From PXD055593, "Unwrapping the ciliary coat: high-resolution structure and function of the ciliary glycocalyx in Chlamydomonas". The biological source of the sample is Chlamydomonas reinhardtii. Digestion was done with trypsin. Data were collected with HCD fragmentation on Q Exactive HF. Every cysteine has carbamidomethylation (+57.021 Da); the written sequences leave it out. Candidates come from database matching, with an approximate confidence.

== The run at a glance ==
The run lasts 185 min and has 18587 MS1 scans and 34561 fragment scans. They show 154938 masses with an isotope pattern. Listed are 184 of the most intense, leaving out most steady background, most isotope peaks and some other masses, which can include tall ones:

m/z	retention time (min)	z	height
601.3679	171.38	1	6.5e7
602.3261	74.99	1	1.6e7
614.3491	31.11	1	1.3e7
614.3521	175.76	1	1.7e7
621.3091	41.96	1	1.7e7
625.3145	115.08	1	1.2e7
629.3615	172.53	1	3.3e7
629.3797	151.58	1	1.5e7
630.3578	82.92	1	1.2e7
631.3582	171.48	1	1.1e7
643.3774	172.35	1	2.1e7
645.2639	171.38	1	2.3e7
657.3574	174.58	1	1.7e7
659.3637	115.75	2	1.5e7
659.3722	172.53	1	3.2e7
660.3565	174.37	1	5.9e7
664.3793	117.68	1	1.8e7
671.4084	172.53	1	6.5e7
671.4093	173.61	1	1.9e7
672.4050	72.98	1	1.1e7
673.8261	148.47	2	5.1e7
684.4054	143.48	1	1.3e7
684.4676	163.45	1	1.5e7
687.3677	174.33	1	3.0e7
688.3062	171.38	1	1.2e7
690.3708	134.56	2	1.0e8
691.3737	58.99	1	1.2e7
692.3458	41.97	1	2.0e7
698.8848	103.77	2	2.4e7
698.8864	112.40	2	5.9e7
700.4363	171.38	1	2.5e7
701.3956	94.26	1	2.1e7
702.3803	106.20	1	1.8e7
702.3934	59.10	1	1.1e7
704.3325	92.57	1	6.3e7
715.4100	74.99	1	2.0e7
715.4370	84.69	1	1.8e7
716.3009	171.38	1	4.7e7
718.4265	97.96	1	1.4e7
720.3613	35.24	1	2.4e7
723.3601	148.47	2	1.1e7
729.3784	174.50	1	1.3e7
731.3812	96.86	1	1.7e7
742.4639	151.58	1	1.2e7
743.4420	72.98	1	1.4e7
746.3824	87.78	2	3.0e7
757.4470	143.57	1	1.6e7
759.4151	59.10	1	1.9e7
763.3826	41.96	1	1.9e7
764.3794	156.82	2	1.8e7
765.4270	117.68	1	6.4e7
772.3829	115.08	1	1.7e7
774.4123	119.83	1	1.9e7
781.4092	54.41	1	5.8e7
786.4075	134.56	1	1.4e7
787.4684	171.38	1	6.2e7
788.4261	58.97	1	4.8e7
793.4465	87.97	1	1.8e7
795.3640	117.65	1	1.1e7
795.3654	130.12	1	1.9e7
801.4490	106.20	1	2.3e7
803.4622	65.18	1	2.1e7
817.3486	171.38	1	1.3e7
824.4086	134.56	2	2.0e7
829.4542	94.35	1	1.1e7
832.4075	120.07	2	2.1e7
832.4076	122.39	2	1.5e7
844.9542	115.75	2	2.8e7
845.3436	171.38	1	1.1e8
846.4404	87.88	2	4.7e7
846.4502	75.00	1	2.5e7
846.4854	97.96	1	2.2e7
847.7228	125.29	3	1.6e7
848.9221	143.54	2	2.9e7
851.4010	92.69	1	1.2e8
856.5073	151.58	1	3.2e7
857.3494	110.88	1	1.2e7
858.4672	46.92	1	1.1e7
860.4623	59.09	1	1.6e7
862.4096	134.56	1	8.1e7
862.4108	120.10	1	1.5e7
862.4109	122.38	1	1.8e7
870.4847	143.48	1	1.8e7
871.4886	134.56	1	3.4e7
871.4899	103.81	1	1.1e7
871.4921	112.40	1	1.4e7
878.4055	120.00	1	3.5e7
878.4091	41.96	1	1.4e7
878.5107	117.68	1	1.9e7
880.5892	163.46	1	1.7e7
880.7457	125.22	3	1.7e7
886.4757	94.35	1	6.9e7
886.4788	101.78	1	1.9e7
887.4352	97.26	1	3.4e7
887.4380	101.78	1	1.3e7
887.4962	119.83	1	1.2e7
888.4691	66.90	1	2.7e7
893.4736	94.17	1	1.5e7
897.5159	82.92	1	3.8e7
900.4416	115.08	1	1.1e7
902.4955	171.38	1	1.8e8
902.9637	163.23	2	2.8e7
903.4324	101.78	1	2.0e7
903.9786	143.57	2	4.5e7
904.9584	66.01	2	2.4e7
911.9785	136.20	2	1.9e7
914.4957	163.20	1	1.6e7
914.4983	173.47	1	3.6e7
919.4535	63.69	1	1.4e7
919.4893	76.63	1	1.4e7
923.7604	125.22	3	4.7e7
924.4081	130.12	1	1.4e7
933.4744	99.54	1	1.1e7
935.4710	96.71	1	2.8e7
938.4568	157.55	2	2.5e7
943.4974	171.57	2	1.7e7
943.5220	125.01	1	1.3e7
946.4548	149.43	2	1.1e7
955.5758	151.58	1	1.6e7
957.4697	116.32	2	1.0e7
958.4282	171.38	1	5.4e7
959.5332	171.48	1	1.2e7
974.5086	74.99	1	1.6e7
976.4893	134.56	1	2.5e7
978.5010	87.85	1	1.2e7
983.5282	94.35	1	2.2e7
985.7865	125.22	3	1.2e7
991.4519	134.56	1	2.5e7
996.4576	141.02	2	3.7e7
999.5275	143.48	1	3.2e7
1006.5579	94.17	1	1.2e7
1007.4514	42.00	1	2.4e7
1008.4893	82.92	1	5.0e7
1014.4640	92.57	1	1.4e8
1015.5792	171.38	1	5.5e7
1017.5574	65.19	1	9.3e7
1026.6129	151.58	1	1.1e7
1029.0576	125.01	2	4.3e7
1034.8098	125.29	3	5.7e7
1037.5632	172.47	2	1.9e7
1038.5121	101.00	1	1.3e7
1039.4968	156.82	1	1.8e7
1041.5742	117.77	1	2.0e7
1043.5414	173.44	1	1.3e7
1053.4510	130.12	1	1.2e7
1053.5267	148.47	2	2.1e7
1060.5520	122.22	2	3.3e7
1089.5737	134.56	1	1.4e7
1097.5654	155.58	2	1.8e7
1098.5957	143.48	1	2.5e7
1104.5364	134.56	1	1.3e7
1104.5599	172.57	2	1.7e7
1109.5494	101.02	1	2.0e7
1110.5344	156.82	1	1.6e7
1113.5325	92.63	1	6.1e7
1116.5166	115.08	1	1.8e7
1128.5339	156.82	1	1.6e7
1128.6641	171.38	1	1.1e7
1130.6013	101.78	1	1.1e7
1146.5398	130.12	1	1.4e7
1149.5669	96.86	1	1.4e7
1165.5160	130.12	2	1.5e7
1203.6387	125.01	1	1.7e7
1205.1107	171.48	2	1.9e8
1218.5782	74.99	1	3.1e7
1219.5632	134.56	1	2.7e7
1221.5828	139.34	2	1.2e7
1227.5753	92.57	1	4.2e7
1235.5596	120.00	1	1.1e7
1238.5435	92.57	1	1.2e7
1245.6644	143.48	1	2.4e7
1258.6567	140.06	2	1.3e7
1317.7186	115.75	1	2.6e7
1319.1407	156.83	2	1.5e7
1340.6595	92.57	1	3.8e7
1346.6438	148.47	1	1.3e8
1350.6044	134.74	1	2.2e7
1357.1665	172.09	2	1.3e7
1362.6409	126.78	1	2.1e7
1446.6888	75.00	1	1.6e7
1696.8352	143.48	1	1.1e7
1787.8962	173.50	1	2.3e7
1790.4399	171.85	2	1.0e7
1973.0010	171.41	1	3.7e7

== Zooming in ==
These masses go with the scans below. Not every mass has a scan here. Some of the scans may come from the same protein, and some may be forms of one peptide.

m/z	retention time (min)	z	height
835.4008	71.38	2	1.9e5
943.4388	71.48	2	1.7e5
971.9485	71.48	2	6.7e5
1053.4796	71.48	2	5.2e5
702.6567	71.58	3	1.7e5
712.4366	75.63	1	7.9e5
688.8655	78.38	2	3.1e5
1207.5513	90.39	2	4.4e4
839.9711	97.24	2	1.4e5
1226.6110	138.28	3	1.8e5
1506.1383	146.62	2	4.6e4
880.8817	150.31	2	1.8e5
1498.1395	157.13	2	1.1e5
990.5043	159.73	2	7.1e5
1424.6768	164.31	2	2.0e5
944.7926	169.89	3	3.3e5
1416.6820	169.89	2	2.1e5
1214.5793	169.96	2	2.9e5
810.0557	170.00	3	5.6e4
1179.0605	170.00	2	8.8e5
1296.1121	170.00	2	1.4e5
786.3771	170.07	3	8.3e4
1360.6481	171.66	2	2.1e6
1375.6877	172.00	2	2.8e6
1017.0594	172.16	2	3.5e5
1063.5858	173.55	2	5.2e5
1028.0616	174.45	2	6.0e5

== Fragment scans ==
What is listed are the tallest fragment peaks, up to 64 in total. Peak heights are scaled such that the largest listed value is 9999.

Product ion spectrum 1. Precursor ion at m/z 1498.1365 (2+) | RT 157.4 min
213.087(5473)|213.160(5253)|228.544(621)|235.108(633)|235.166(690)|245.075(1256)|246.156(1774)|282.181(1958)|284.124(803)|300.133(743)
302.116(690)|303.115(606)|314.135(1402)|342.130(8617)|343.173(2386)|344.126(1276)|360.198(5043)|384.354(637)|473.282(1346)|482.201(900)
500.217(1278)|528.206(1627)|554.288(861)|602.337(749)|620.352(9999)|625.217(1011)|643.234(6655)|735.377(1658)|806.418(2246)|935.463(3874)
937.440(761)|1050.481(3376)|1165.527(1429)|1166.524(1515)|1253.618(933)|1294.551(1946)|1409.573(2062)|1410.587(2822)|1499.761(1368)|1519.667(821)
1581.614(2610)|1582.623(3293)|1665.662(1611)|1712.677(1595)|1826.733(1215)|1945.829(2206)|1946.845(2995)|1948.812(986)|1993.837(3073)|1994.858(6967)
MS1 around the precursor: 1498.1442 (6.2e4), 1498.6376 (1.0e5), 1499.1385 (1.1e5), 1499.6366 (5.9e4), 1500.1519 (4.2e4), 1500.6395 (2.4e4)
Best match: VLM[Oxidation]PDEWDPALMGDDEDDEADFINAR
Estimated probability: 95%
Source protein: Nucleoside diphosphate kinase 6 (CHLRE_16g654300v5, Q69B19)
Explained peaks: int PD at 213.087, b2 at 213.160, int DE at 245.075, y2 at 246.156, int PAL at 282.181, int DPA at 284.124, int WD at 302.116, int PDE at 342.130, y3-NH3 at 343.173, b3 at 360.198, y4 at 473.282, int PDEW at 528.206, y5 at 620.352, int PDEWD at 643.234, y6 at 735.377, y7 at 806.418, y8 at 935.463, y9 at 1050.481, y10 at 1165.527, y10 iso1 at 1166.524, y11 at 1294.551, y12 at 1409.573, y12 iso1 at 1410.587, y14 at 1581.614, y14 iso1 at 1582.623, y15 at 1712.677, y18 at 1993.837

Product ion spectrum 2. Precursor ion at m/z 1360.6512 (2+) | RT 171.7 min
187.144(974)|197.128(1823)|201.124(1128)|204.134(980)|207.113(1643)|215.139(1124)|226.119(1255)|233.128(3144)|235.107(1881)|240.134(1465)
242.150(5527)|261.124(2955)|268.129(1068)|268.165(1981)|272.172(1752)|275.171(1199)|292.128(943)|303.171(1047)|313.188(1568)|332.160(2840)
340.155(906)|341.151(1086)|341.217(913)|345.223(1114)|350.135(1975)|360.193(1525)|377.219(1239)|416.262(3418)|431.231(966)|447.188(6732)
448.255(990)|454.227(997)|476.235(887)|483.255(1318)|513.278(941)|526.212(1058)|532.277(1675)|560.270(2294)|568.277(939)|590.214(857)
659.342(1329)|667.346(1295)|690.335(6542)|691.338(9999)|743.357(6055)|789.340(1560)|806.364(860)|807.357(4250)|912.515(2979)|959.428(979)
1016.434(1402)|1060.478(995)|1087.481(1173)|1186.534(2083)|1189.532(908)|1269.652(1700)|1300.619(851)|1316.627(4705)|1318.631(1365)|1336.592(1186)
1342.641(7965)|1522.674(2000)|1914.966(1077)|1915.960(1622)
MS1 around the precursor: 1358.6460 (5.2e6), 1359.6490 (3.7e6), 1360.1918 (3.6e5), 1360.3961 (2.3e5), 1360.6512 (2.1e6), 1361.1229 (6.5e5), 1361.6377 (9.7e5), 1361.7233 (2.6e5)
Best match: GLAYAPYADLVWFETSEPSM[Oxidation]EEAK
Estimated probability: 60%
Runners-up: VQRAYANM[Oxidation]VLRGGGGGGGGDEDGGGAGLR (prob. 15%); something unlisted (prob. 25%)
The fragments do not clearly separate these candidates.
Source protein: isocitrate lyase (CHLRE_06g282800v5, A8J244), if the peptide is right
Explained peaks, assuming the first: y2-NH3 at 201.124, b3 at 242.150, y4 at 476.235, y7-CH4SO at 743.357, y7-H2O at 789.340, y7 at 807.357, y9-CH4SO at 959.428, y10-CH4SO at 1060.478, y12-CH4SO at 1336.592, y13-CH4SO at 1522.674

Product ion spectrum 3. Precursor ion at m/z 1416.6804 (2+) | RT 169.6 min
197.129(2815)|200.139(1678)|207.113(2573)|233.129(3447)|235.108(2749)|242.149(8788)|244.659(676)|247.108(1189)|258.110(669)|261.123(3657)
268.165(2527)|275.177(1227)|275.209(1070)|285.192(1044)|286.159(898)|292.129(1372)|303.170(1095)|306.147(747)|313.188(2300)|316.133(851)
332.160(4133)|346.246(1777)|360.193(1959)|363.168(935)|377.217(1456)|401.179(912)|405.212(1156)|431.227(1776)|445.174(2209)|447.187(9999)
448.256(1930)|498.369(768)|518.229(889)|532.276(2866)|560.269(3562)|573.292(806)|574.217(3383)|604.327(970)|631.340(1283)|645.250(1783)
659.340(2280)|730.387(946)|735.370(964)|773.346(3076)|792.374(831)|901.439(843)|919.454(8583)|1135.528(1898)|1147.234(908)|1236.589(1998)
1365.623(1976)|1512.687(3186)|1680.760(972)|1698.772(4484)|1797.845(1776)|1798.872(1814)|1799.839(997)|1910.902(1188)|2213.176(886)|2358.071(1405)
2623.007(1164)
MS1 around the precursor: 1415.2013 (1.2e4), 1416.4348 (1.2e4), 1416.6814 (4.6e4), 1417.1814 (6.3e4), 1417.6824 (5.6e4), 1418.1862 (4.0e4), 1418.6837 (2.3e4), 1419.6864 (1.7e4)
Best match: GLAYAPYADLVWFETSEPSMEEAKK
Estimated probability: 99%
Source protein: isocitrate lyase (CHLRE_06g282800v5, A8J244)
Explained peaks: b3 at 242.149, y2 at 275.209, int AYA at 306.147, int PSM at 316.133, int YAP at 332.160, y3 at 346.246, a4 at 377.217, b4 at 405.212, int EPSM at 445.174, int PYAD at 447.187, int PYADL at 560.269, b6 at 573.292, int PSMEE at 574.217, y5 at 604.327, int PSMEEA at 645.250, int PYADLV at 659.340, y6 at 735.370, y8-H2O at 901.439, y8 at 919.454, y10 at 1135.528, y11 at 1236.589, y12 at 1365.623, y13 at 1512.687, y14-H2O at 1680.760, y14 at 1698.772, y15 at 1797.845, y16 at 1910.902, b21 at 2358.071

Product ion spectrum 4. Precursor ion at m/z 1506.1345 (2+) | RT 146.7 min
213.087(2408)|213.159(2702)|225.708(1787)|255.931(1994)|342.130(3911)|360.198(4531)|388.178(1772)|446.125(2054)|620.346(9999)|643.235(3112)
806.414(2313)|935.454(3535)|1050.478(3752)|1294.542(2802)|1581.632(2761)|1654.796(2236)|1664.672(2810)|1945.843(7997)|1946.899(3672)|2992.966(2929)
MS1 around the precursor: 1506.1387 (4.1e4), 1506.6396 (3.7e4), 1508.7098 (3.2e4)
Against scan 1, this peptide measures about 16.00 Da heavier. The peaks in common include scan 1's b2, b3, y5, y7, y8, y9, y11 and y14.
Best match: VLM[Oxidation]PDEWDPALM[Oxidation]GDDEDDEADFINAR
Estimated probability: 85%
Runners-up: something unlisted (prob. 15%)
Source protein: Nucleoside diphosphate kinase 6 (CHLRE_16g654300v5, Q69B19)
Explained peaks: int PD at 213.087, b2 at 213.159, int PDE at 342.130, b3 at 360.198, y5 at 620.346, int PDEWD at 643.235, y7 at 806.414, y8 at 935.454, y9 at 1050.478, y11 at 1294.542, y14 at 1581.632, y18-CH4SO at 1945.843

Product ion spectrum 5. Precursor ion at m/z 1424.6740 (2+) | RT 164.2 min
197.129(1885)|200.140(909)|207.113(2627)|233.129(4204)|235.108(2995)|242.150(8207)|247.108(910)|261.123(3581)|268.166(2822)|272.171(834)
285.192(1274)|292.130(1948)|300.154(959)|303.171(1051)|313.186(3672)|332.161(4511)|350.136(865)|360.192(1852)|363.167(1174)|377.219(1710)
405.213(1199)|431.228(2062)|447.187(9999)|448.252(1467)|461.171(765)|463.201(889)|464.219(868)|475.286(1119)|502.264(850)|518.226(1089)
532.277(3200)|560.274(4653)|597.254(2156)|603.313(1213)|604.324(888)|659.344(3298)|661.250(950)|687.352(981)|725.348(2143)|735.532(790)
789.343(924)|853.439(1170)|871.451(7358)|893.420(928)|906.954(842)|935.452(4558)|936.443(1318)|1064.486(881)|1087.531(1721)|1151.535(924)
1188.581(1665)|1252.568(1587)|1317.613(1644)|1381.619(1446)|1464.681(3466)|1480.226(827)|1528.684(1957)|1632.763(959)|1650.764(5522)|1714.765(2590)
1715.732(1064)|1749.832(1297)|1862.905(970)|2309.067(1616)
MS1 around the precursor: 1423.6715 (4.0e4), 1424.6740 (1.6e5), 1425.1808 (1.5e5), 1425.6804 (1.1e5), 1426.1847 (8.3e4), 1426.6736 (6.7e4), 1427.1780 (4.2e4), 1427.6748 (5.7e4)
Relative to scan 3, the neutral mass is about 15.99 Da heavier. Recurring here: that scan's b3, b4 and y5. Shifted by that mass: that scan's y8 to 935.452, y10 to 1151.535, y11 to 1252.568, y12 to 1381.619, y13 to 1528.684.
Best match: GLAYAPYADLVWFETSEPSM[Oxidation]EEAKK
Estimated probability: 90%
Source protein: isocitrate lyase (CHLRE_06g282800v5, A8J244)
Explained peaks: b3 at 242.150, a4 at 377.219, b4 at 405.213, y4 at 475.286, y5 at 604.324, y8-CH4SO at 871.451, y8 at 935.452, y9 at 1064.486, y10-CH4SO at 1087.531, y10 at 1151.535, y11-CH4SO at 1188.581, y11 at 1252.568, y12-CH4SO at 1317.613, y12 at 1381.619, y13-CH4SO at 1464.681, y13 at 1528.684, y14-CH4SO at 1650.764, y14 at 1714.765, y15-CH4SO at 1749.832

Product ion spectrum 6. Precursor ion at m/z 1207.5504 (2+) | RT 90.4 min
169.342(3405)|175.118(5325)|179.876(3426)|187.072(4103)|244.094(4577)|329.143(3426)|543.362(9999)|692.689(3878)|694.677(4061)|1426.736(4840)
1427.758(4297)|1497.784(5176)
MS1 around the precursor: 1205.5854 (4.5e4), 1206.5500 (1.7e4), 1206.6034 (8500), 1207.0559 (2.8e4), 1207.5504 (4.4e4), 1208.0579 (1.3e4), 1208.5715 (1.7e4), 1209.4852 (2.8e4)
Best match: GGGGEGDDAEAAGAGAGAGAGQADAALLR selected as M+1
Estimated probability: 60%
Runners-up: something unlisted (prob. 40%)
Source protein: Uncharacterized protein (CHLRE_11g467580v5, A0A2K3D7D0), if the peptide is right
Explained peaks: y1 at 175.118, int GE at 187.072, int GGE at 244.094, int EAAG at 329.143, y5 at 543.362, y17 at 1426.736, y18 at 1497.784

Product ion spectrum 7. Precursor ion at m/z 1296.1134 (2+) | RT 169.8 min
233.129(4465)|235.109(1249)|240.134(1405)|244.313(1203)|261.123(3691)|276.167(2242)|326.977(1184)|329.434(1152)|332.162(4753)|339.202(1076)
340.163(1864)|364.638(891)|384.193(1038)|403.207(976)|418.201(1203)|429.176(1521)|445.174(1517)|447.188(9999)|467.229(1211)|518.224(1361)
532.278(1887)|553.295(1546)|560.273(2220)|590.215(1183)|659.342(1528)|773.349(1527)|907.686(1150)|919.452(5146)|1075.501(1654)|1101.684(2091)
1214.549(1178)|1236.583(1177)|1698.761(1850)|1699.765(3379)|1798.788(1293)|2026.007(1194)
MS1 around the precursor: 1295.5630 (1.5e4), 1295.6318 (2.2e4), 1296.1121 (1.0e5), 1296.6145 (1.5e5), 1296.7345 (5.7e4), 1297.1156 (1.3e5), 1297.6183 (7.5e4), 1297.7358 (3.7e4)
Relative to scan 3, the neutral mass is about 241.13 Da lighter. Shared peaks include that scan's y8, y11 and y14. Shifted by that mass: scan 3's b6 to 332.162 (b3 here).
Best match: YAPYADLVWFETSEPSMEEAKK
Estimated probability: 85%
Runners-up: something unlisted (prob. 15%)
Source protein: isocitrate lyase (CHLRE_06g282800v5, A8J244)
Explained peaks: b2 at 235.109, b3 at 332.162, int EPSM at 445.174, int PYAD at 447.188, int PYADL at 560.273, int PYADLV at 659.342, y8 at 919.452, y21++ at 1214.549, y11 at 1236.583, y14 at 1698.761, y14 iso1 at 1699.765

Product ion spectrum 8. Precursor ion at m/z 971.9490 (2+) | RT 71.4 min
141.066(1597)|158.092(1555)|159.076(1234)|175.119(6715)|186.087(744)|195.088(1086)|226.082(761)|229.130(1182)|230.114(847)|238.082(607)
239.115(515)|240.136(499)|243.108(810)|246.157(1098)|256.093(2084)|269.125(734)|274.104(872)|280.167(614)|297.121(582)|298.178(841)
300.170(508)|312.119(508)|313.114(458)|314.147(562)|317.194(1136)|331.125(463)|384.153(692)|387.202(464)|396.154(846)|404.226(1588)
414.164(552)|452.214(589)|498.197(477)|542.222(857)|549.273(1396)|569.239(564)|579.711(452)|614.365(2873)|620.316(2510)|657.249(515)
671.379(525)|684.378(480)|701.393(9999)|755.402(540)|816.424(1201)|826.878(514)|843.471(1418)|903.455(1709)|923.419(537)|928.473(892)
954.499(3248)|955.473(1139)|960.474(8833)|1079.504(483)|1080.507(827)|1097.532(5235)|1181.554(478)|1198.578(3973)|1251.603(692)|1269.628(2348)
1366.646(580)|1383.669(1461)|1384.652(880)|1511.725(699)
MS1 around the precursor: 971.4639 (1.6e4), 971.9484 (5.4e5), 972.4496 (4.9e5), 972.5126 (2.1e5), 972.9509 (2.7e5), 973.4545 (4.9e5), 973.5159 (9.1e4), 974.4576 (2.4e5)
Best match: GTDGTQNATHGSDSPISAAR
Estimated probability: 99%
Source protein: Nucleoside diphosphate kinase 6 (CHLRE_16g654300v5, Q69B19)
Explained peaks: b2-H2O at 141.066, y1-NH3 at 158.092, b2 at 159.076, y1 at 175.119, int NA at 186.087, int HG at 195.088, y2-NH3 at 229.130, int TQ at 230.114, int TH at 239.115, int QN at 243.108, y2 at 246.157, b3-H2O at 256.093, b3 at 274.104, int SPI-H2O at 280.167, int SPI at 298.178, y3-NH3 at 300.170, b4-H2O at 313.114, int QNA at 314.147, y3 at 317.194, b4 at 331.125, y4-NH3 at 387.202, y4 at 404.226, b5-H2O at 414.164, b6-H2O at 542.222, y11++ at 549.273, y6 at 614.365, b7-NH3 at 657.249, y7-NH3 at 684.378, y7 at 701.393, y8 at 816.424, y17-NH3++ at 826.878, y9 at 903.455, y10 at 960.474, y11-NH3 at 1080.507, y11 at 1097.532, y12-NH3 at 1181.554, y12 at 1198.578, y13-H2O at 1251.603, y13 at 1269.628, y14-NH3 at 1366.646, y14 at 1383.669, y15 at 1511.725

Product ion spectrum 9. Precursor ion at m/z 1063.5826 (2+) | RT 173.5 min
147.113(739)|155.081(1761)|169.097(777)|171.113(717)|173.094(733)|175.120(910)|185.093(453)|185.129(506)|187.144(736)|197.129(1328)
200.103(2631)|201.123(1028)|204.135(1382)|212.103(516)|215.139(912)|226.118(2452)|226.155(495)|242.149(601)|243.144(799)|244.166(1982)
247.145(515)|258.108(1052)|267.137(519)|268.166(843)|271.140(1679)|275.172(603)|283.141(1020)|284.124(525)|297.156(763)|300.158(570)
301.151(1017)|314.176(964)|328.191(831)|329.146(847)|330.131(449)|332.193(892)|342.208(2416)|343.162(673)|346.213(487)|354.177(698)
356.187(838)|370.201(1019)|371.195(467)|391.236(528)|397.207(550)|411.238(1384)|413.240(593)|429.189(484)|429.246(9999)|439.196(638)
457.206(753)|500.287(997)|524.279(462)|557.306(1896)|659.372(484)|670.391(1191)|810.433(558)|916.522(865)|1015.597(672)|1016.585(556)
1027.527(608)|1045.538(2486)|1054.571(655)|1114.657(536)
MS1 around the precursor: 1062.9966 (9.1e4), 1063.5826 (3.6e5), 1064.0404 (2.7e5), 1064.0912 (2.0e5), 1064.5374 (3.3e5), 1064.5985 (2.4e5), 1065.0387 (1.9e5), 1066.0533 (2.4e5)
Best match: GAAAADLEEALVVFVLGAPGAGK
Estimated probability: 99%
Source protein: Guanylate kinase 1 (CHLRE_08g377350v5, A0A2K3DHS7)
Explained peaks: y1 at 147.113, b3 at 200.103, y2 at 204.135, int GAP at 226.118, int LGA at 242.149, a4 at 243.144, int AAD at 258.108, b4 at 271.140, y3 at 275.172, int GAPG at 283.141, int APGA at 297.156, int ADL at 300.158, int AAAD at 329.146, int EEA at 330.131, y4 at 332.193, int VVF at 346.213, int AADL at 371.195, int EALV at 413.240, y5 at 429.246, b6-H2O at 439.196, b6 at 457.206, y6 at 500.287, y7 at 557.306, y8 at 670.391, y10 at 916.522, y11 at 1015.597, parent-H2O++ at 1054.571, y12 at 1114.657

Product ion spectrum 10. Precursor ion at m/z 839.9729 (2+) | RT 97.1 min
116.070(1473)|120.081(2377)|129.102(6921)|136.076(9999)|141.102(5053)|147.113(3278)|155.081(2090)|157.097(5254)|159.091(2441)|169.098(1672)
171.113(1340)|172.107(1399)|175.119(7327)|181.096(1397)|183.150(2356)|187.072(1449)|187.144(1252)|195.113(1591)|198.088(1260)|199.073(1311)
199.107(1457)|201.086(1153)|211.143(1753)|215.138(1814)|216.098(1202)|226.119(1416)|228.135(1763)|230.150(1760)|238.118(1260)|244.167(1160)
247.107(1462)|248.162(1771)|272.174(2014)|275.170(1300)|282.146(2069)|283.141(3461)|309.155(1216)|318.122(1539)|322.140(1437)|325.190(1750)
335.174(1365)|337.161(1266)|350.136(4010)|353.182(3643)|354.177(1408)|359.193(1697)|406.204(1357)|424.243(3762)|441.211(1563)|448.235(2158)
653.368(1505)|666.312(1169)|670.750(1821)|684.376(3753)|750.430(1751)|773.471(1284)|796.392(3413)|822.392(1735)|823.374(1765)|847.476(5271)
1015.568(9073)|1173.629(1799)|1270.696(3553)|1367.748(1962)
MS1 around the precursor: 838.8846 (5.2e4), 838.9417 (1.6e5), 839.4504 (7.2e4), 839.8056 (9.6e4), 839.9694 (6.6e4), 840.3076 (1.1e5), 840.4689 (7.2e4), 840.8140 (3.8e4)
Best match: LPTPPSAPAPPPAAAAPR
Estimated probability: 99%
Source protein: Guanylate kinase 1 (CHLRE_08g377350v5, A0A2K3DHS7)
Explained peaks: y1 at 175.119, a2 at 183.150, b2 at 211.143, y2 at 272.174, int PPS at 282.146, int PPSA at 353.182, y9++ at 424.243, y7 at 653.368, y15++ at 684.376, y8 at 750.430, y9 at 847.476, y11 at 1015.568, y13 at 1173.629, y14 at 1270.696, y15 at 1367.748

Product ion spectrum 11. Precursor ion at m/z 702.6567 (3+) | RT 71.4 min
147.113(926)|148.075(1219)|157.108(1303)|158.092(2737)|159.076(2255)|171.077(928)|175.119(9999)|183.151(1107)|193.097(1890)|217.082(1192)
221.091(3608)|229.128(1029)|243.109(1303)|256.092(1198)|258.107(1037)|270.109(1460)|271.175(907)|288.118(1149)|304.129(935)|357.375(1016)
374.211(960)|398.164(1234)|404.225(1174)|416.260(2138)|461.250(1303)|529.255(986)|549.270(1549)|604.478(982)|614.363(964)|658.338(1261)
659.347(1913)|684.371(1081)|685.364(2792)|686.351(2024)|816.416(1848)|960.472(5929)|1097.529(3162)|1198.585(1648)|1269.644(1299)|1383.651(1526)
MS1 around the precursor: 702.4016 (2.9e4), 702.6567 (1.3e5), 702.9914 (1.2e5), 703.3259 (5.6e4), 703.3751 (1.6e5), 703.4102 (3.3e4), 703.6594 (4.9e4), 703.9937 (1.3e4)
Relative to scan 8, the neutral mass is about 163.06 Da heavier. Shared peaks include scan 8's y4, y6, y8, y10, y11, y11++, y12 and y14.
Best match: YGTDGTQNATHGSDSPISAAR
Estimated probability: 90%
Source protein: Nucleoside diphosphate kinase 6 (CHLRE_16g654300v5, Q69B19)
Explained peaks: y1-H2O at 157.108, y1-NH3 at 158.092, int GT at 159.076, y1 at 175.119, a2 at 193.097, int TD at 217.082, b2 at 221.091, y2-NH3 at 229.128, int QN at 243.109, b3-H2O at 304.129, y4 at 404.225, y11++ at 549.270, y6 at 614.363, y7-NH3 at 684.371, y8 at 816.416, y10 at 960.472, y11 at 1097.529, y12 at 1198.585, y14 at 1383.651

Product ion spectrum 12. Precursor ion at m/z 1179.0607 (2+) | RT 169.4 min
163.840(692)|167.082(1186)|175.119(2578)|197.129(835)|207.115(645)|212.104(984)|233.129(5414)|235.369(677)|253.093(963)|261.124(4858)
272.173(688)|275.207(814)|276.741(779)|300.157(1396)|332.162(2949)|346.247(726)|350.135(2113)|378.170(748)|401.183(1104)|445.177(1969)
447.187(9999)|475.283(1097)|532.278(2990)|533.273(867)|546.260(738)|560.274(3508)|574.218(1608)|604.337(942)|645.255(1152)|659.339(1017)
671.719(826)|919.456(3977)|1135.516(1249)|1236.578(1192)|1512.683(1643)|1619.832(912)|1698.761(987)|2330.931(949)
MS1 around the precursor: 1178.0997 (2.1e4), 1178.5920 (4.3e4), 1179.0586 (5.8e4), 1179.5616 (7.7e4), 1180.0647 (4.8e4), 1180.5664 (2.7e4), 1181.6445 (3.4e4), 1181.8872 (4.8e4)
Against scan 7, this peptide measures about 234.11 Da lighter. The two peak together, so the shorter may have broken off the longer in the ion source. The peaks in common include that scan's y8, y11 and y14.
Best match: PYADLVWFETSEPSMEEAKK
Estimated probability: 99%
Source protein: isocitrate lyase (CHLRE_06g282800v5, A8J244)
Explained peaks: a2 at 233.129, b2 at 261.124, y2 at 275.207, int ADL at 300.157, b3 at 332.162, y3 at 346.247, int YAD at 350.135, int EPSM at 445.177, b4 at 447.187, y4 at 475.283, a5 at 532.278, b5 at 560.274, int PSMEE at 574.218, y5 at 604.337, int PSMEEA at 645.255, b6 at 659.339, y8 at 919.456, y10 at 1135.516, y11 at 1236.578, y13 at 1512.683, y14 at 1698.761

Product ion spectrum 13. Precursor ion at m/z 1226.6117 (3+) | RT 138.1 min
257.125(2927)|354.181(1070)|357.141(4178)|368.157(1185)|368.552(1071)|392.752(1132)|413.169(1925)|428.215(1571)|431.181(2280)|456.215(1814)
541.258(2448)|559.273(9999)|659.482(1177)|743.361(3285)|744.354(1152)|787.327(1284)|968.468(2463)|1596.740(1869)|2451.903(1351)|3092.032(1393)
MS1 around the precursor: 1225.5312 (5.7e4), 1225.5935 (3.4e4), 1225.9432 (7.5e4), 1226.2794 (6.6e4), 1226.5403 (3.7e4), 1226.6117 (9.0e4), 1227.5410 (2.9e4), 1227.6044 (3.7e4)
Best match: unidentified

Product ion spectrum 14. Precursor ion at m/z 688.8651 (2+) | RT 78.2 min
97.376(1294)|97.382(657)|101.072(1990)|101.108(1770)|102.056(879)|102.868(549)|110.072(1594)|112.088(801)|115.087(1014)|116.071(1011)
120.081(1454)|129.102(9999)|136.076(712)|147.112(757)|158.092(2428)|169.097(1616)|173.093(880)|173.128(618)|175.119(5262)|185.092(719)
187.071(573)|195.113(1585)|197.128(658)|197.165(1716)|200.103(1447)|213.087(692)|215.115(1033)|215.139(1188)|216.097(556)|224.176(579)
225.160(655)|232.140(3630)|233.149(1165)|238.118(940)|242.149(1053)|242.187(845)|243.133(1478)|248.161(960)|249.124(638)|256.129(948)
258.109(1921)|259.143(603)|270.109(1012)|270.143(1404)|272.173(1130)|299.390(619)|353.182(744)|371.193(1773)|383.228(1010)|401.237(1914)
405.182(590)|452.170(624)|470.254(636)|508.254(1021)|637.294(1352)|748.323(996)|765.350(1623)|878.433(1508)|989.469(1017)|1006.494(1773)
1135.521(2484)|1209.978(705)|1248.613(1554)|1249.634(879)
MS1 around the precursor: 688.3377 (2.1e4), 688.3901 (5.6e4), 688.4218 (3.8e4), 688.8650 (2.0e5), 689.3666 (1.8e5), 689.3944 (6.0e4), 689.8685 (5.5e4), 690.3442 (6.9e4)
Best match: KLEQLQEFEGR
Estimated probability: 99%
Source protein: Guanylate kinase 1 (CHLRE_08g377350v5, A0A2K3DHS7)
Explained peaks: imm(Q) at 101.072, a1 at 101.108, imm(E) at 102.056, imm(R-NH3) at 112.088, imm(F) at 120.081, y1-NH3 at 158.092, y1 at 175.119, y2-NH3 at 215.115, b2-H2O at 224.176, b2-NH3 at 225.160, y2 at 232.140, b2 at 242.187, int LEQ-H2O at 353.182, int LEQ at 371.193, y4 at 508.254, y5 at 637.294, y6-NH3 at 748.323, y6 at 765.350, y7 at 878.433, y8-NH3 at 989.469, y8 at 1006.494, y9 at 1135.521, y10 at 1248.613

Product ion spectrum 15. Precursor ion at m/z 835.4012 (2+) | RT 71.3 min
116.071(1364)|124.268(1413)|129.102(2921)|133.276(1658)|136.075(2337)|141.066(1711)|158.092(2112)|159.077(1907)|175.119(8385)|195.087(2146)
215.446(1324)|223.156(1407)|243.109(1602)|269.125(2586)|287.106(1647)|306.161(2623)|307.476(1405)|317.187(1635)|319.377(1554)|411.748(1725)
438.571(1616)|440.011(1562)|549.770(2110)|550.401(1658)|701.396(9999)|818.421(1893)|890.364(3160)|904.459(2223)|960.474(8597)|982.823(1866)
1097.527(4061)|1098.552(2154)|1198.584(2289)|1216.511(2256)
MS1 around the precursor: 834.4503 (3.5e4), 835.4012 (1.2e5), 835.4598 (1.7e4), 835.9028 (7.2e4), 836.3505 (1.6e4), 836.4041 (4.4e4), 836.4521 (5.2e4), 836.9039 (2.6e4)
Compared with scan 8, the neutral mass is about 273.10 Da lighter. Recurring here: scan 8's b2, y1, y7, y10, y11 and y12.
Best match: GTQNATHGSDSPISAAR
Estimated probability: 90%
Source protein: Nucleoside diphosphate kinase 6 (CHLRE_16g654300v5, Q69B19)
Explained peaks: b2-H2O at 141.066, y1-NH3 at 158.092, b2 at 159.077, y1 at 175.119, int HG at 195.087, int QN at 243.109, b3-H2O at 269.125, y7 at 701.396, y10 at 960.474, y11 at 1097.527, y12 at 1198.584

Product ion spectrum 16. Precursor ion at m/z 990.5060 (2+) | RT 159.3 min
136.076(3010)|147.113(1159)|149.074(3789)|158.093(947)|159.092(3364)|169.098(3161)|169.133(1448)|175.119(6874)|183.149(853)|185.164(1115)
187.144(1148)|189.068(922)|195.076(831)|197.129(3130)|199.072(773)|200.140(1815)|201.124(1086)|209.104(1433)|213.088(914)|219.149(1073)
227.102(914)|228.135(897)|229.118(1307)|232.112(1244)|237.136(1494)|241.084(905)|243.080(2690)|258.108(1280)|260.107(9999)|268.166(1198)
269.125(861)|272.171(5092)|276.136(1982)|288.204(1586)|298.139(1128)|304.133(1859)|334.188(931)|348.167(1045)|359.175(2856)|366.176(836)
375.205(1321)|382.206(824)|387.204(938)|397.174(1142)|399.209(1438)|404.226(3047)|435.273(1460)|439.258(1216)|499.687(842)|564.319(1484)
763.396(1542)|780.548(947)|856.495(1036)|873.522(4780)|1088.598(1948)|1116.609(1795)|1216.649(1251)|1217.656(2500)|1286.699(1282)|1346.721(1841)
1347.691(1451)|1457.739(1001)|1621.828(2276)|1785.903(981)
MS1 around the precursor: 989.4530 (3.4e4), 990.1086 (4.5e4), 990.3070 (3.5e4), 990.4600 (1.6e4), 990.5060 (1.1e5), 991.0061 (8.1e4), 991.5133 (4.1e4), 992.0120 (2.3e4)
Best match: MQVFQEESQPVIEFLR
Estimated probability: 99%
Source protein: Guanylate kinase 1 (CHLRE_08g377350v5, A0A2K3DHS7)
Explained peaks: y1-NH3 at 158.093, y1 at 175.119, a2 at 232.112, b2-NH3 at 243.080, b2 at 260.107, y2 at 288.204, b3 at 359.175, int QVF at 375.205, y3 at 435.273, int PVIE at 439.258, y4 at 564.319, y7-NH3 at 856.495, y7 at 873.522, y9 at 1088.598, y10 at 1217.656, y12-NH3 at 1457.739, y13 at 1621.828

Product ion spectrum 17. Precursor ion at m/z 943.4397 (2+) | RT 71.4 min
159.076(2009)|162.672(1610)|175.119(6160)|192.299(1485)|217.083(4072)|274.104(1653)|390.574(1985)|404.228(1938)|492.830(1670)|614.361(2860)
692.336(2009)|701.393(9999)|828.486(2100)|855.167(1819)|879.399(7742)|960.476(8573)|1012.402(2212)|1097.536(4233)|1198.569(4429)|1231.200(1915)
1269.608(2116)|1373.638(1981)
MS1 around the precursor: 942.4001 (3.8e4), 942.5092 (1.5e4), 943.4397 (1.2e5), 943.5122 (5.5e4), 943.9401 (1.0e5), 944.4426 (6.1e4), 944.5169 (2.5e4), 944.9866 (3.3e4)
Compared with scan 8, the neutral mass is about 57.02 Da lighter. The two peak together, so the shorter may have broken off the longer in the ion source. The peaks in common include that scan's y1, y4, y6, y7, y10, y11, y12 and y13. Moved by the same mass: scan 8's b3 to 217.083 (b2 here), b4 to 274.104 (b3 here).
Best match: TDGTQNATHGSDSPISAAR
Estimated probability: 99%
Source protein: Nucleoside diphosphate kinase 6 (CHLRE_16g654300v5, Q69B19)
Explained peaks: int GT at 159.076, y1 at 175.119, b2 at 217.083, b3 at 274.104, y4 at 404.228, y6 at 614.361, y14++ at 692.336, y7 at 701.393, y10 at 960.476, y11 at 1097.536, y12 at 1198.569, y13 at 1269.608

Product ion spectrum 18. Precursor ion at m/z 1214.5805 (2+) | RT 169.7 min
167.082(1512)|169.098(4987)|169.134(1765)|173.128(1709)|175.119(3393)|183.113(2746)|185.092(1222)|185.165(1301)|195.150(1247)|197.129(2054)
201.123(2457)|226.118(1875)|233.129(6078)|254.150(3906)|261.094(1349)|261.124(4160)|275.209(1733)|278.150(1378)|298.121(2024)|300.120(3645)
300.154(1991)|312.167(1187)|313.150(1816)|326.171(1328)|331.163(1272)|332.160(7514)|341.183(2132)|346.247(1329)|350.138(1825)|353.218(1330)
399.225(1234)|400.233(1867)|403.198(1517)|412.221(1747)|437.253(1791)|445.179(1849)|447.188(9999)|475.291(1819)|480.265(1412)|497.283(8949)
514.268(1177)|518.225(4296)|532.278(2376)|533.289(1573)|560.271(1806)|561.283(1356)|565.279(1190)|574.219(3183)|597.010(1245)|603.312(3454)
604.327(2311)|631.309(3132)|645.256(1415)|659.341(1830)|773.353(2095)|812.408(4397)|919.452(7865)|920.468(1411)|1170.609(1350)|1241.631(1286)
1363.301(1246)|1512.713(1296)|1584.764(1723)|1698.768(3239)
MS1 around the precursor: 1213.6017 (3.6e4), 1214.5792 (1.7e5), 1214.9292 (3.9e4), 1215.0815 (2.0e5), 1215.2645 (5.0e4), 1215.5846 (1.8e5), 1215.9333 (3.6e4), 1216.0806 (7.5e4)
Against scan 12, this peptide measures about 71.04 Da heavier. Recurring here: scan 12's y2, y3, y4, y5, y8, y13 and y14. Moved by the same mass: scan 12's b2 to 332.160 (b3 here), b3 to 403.198 (b4 here), b4 to 518.225 (b5 here), b5 to 631.309 (b6 here).
Best match: APYADLVWFETSEPSMEEAKK
Estimated probability: 99%
Source protein: isocitrate lyase (CHLRE_06g282800v5, A8J244)
Explained peaks: b2 at 169.098, y2 at 275.209, int ADL at 300.154, b3 at 332.160, y3 at 346.247, int YAD at 350.138, int ADLV at 399.225, b4 at 403.198, int EPSM at 445.179, int PYAD at 447.188, y4 at 475.291, int DLVW at 514.268, b5 at 518.225, int PYADL at 560.271, int PSMEE at 574.219, a6 at 603.312, y5 at 604.327, b6 at 631.309, int PSMEEA at 645.256, int PYADLV at 659.341, y8 at 919.452, y13 at 1512.713, y14 at 1698.768

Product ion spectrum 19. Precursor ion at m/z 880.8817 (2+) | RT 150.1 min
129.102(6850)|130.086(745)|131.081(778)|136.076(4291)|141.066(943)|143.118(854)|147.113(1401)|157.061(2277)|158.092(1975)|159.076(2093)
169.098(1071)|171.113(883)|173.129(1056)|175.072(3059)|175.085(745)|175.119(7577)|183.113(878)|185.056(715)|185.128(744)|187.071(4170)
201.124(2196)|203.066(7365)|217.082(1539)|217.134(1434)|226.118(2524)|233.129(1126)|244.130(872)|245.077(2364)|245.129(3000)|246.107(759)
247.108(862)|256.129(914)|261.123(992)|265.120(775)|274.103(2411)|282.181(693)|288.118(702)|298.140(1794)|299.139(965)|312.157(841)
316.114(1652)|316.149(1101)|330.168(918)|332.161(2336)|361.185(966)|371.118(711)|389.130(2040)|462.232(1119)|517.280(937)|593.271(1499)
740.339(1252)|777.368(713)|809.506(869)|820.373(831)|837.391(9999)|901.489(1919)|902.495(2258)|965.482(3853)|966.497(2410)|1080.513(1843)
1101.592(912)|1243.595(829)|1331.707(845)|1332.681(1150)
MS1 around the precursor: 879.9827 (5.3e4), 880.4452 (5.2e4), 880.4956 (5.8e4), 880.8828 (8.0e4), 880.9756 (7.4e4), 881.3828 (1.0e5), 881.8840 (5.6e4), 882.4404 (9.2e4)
Best match: SDADEYDKPFMTGER
Estimated probability: 99%
Source protein: isocitrate lyase (CHLRE_06g282800v5, A8J244)
Explained peaks: int TG-CO at 131.081, imm(Y) at 136.076, int TG-H2O at 141.066, y1-NH3 at 158.092, int TG at 159.076, a2 at 175.072, y1 at 175.119, b2-H2O at 185.056, int DA at 187.071, b2 at 203.066, int DE-CO at 217.082, int PF-CO at 217.134, int DK at 244.130, int DE at 245.077, int PF at 245.129, a3 at 246.107, b3 at 274.103, int TGE at 288.118, int ADE at 316.114, y3 at 361.185, b4-H2O at 371.118, b4 at 389.130, y4 at 462.232, y5 at 593.271, y6 at 740.339, y7-NH3 at 820.373, y7 at 837.391, y8 at 965.482, y9 at 1080.513

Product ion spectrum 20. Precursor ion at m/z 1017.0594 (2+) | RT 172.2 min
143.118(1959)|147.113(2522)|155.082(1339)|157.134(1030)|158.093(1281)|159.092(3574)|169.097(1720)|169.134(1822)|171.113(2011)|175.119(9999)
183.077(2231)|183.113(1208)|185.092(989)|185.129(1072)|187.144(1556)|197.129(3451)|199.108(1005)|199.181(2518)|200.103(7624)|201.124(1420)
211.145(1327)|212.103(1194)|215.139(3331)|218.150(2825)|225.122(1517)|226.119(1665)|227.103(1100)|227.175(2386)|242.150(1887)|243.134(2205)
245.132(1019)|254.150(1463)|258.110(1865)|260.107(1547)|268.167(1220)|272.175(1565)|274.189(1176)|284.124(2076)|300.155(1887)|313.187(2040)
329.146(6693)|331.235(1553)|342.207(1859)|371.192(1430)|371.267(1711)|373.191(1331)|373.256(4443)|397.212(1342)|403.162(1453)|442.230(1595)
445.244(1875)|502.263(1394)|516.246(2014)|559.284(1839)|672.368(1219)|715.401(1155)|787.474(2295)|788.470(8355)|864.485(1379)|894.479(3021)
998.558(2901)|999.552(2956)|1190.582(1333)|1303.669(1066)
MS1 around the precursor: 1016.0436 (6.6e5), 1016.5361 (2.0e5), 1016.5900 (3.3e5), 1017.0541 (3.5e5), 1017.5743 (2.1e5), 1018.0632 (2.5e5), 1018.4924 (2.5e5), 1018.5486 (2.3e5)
Best match: AQEIMQLIELN[Deamidated]GFTIIAK
Estimated probability: 65%
Runners-up: something unlisted (prob. 35%)
Source protein: Nucleoside diphosphate kinase 6 (CHLRE_16g654300v5, Q69B19), if the peptide is right
Explained peaks: y1 at 147.113, b2-NH3 at 183.077, b2 at 200.103, y2-NH3 at 201.124, y2 at 218.150, b3 at 329.146, y3 at 331.235, b4 at 442.230, y8 at 864.485

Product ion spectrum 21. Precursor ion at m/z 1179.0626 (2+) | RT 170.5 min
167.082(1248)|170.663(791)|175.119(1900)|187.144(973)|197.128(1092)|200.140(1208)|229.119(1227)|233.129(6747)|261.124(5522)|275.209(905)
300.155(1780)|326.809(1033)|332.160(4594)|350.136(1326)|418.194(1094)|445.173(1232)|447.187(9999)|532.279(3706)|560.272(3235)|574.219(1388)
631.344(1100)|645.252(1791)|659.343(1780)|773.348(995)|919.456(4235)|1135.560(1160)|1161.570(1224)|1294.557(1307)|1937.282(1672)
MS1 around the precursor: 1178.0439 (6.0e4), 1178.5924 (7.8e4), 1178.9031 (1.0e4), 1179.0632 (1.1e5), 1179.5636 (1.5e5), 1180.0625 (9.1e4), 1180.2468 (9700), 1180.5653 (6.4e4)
Same precursor as scan 12. Recurring here: that scan's b2, b3, b4, b5, b6, y2 and y8.
Best match: PYADLVWFETSEPSMEEAKK
Estimated probability: 90%
Source protein: isocitrate lyase (CHLRE_06g282800v5, A8J244)
Explained peaks: int AK at 200.140, int DL at 229.119, a2 at 233.129, b2 at 261.124, y2 at 275.209, int ADL at 300.155, b3 at 332.160, int YAD at 350.136, int EPSM at 445.173, b4 at 447.187, a5 at 532.279, b5 at 560.272, int PSMEE at 574.219, a6 at 631.344, int PSMEEA at 645.252, b6 at 659.343, y8 at 919.456

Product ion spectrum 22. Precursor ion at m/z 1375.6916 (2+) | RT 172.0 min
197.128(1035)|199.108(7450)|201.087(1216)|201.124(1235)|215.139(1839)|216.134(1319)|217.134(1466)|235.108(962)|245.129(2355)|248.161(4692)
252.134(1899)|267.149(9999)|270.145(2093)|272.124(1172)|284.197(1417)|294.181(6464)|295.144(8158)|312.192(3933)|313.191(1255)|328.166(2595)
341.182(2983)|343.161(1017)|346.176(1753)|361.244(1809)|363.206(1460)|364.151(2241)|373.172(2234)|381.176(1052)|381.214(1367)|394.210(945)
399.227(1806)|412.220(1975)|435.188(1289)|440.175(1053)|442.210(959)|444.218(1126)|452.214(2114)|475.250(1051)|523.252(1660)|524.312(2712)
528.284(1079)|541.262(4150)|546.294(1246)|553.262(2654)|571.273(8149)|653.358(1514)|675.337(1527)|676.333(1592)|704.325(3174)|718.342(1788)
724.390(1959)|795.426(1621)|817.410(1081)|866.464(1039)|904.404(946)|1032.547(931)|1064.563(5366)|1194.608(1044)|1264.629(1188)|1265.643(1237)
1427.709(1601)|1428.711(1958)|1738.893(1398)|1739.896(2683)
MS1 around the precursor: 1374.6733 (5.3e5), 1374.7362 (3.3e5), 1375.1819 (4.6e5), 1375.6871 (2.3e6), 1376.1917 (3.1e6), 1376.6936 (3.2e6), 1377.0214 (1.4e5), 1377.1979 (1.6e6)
Best match: FFFPTLSGDPTIYAEPTAAAEYITK
Estimated probability: 99%
Source protein: Nucleoside diphosphate kinase 6 (CHLRE_16g654300v5, Q69B19)
Explained peaks: y2 at 248.161, int PTA-H2O at 252.134, a2 at 267.149, int PTA at 270.145, int AAE at 272.124, int PTL-H2O at 294.181, b2 at 295.144, int PTL at 312.192, int FPT-H2O at 328.166, int PTAA at 341.182, int AAAE at 343.161, int FPT at 346.176, y3 at 361.244, int YAE at 364.151, int LSGD at 373.172, int PTLS at 399.227, int PTAAA at 412.220, int AAEY at 435.188, b3 at 442.210, y4 at 524.312, int PTAAAE at 541.262, int PTIYA at 546.294, int PTLSGD at 571.273, y5 at 653.358, int PTIYAE at 675.337, y6 at 724.390, y7 at 795.426, y8 at 866.464, y10 at 1064.563, y13 at 1427.709, y13 iso1 at 1428.711, y16 at 1738.893, y16 iso1 at 1739.896

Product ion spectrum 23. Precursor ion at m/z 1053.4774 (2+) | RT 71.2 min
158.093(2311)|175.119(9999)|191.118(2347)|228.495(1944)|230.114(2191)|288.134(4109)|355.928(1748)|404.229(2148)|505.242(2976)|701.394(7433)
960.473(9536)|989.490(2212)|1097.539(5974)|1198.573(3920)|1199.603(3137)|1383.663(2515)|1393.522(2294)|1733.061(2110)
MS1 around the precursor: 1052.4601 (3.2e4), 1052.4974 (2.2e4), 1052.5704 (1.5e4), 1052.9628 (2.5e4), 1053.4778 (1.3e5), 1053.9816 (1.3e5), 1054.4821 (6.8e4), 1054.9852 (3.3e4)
The same neutral mass as scan 11, at another charge and at about the same time. The peaks in common include scan 11's y1, y4, y10, y11, y12 and y14.
Best match: YGTDGTQNATHGSDSPISAAR
Estimated probability: 90%
Source protein: Nucleoside diphosphate kinase 6 (CHLRE_16g654300v5, Q69B19)
Explained peaks: y1-NH3 at 158.093, y1 at 175.119, int TQ at 230.114, y4 at 404.229, y7 at 701.394, y10 at 960.473, y11 at 1097.539, y12 at 1198.573, y14 at 1383.663

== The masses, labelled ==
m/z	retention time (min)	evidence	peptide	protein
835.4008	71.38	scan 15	GTQNATHGSDSPISAAR	Nucleoside diphosphate kinase 6 (Q69B19)
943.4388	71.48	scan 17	TDGTQNATHGSDSPISAAR	Nucleoside diphosphate kinase 6 (Q69B19)
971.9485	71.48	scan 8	GTDGTQNATHGSDSPISAAR	Nucleoside diphosphate kinase 6 (Q69B19)
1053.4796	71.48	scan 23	YGTDGTQNATHGSDSPISAAR	Nucleoside diphosphate kinase 6 (Q69B19)
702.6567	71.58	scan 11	YGTDGTQNATHGSDSPISAAR	Nucleoside diphosphate kinase 6 (Q69B19)
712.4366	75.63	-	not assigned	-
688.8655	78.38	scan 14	KLEQLQEFEGR	Guanylate kinase 1 (A0A2K3DHS7)
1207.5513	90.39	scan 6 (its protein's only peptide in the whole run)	GGGGEGDDAEAAGAGAGAGAGQADAALLR selected as M+1 (uncertain)	Uncharacterized protein (A0A2K3D7D0), if the peptide is right (rests on one peptide)
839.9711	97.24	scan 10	LPTPPSAPAPPPAAAAPR	Guanylate kinase 1 (A0A2K3DHS7)
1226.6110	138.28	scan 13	not assigned	-
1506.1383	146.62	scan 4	VLM[Oxidation]PDEWDPALM[Oxidation]GDDEDDEADFINAR	Nucleoside diphosphate kinase 6 (Q69B19)
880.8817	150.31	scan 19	SDADEYDKPFMTGER	isocitrate lyase (A8J244)
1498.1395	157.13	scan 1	VLM[Oxidation]PDEWDPALMGDDEDDEADFINAR	Nucleoside diphosphate kinase 6 (Q69B19)
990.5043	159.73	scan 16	MQVFQEESQPVIEFLR	Guanylate kinase 1 (A0A2K3DHS7)
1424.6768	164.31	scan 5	GLAYAPYADLVWFETSEPSM[Oxidation]EEAKK	isocitrate lyase (A8J244)
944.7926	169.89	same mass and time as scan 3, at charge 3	GLAYAPYADLVWFETSEPSMEEAKK	isocitrate lyase (A8J244)
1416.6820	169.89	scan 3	GLAYAPYADLVWFETSEPSMEEAKK	isocitrate lyase (A8J244)
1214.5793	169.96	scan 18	APYADLVWFETSEPSMEEAKK	isocitrate lyase (A8J244)
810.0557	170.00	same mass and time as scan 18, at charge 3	APYADLVWFETSEPSMEEAKK	isocitrate lyase (A8J244)
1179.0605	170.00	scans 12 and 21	PYADLVWFETSEPSMEEAKK	isocitrate lyase (A8J244)
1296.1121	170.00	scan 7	YAPYADLVWFETSEPSMEEAKK	isocitrate lyase (A8J244)
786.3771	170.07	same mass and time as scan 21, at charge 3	PYADLVWFETSEPSMEEAKK	isocitrate lyase (A8J244)
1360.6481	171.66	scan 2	GLAYAPYADLVWFETSEPSM[Oxidation]EEAK (uncertain)	isocitrate lyase (A8J244), if the peptide is right
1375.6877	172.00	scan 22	FFFPTLSGDPTIYAEPTAAAEYITK	Nucleoside diphosphate kinase 6 (Q69B19)
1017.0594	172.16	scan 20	AQEIMQLIELN[Deamidated]GFTIIAK (uncertain)	Nucleoside diphosphate kinase 6 (Q69B19), if the peptide is right
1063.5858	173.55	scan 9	GAAAADLEEALVVFVLGAPGAGK	Guanylate kinase 1 (A0A2K3DHS7)
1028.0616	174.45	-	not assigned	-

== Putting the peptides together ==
- Scans 1, 4, 8, 11, 15, 17, 22 and 23: 6 peptides of Nucleoside diphosphate kinase 6 (CHLRE_16g654300v5, Q69B19). These scans cover residues 111-131, 135-159 and 202-227 of its 586 residues. Scan 20 may belong here too.
- Scans 3, 5, 7, 12, 18, 19 and 21: 5 peptides of isocitrate lyase (CHLRE_06g282800v5, A8J244). These scans cover residues 226-240 and 259-283 of its 417 residues. Scan 2 may belong here too.
- Scans 9, 10, 14 and 16: 4 peptides of Guanylate kinase 1 (CHLRE_08g377350v5, A0A2K3DHS7). These scans cover residues 225-247, 324-334, 376-391 and 962-979 of its 1090 residues.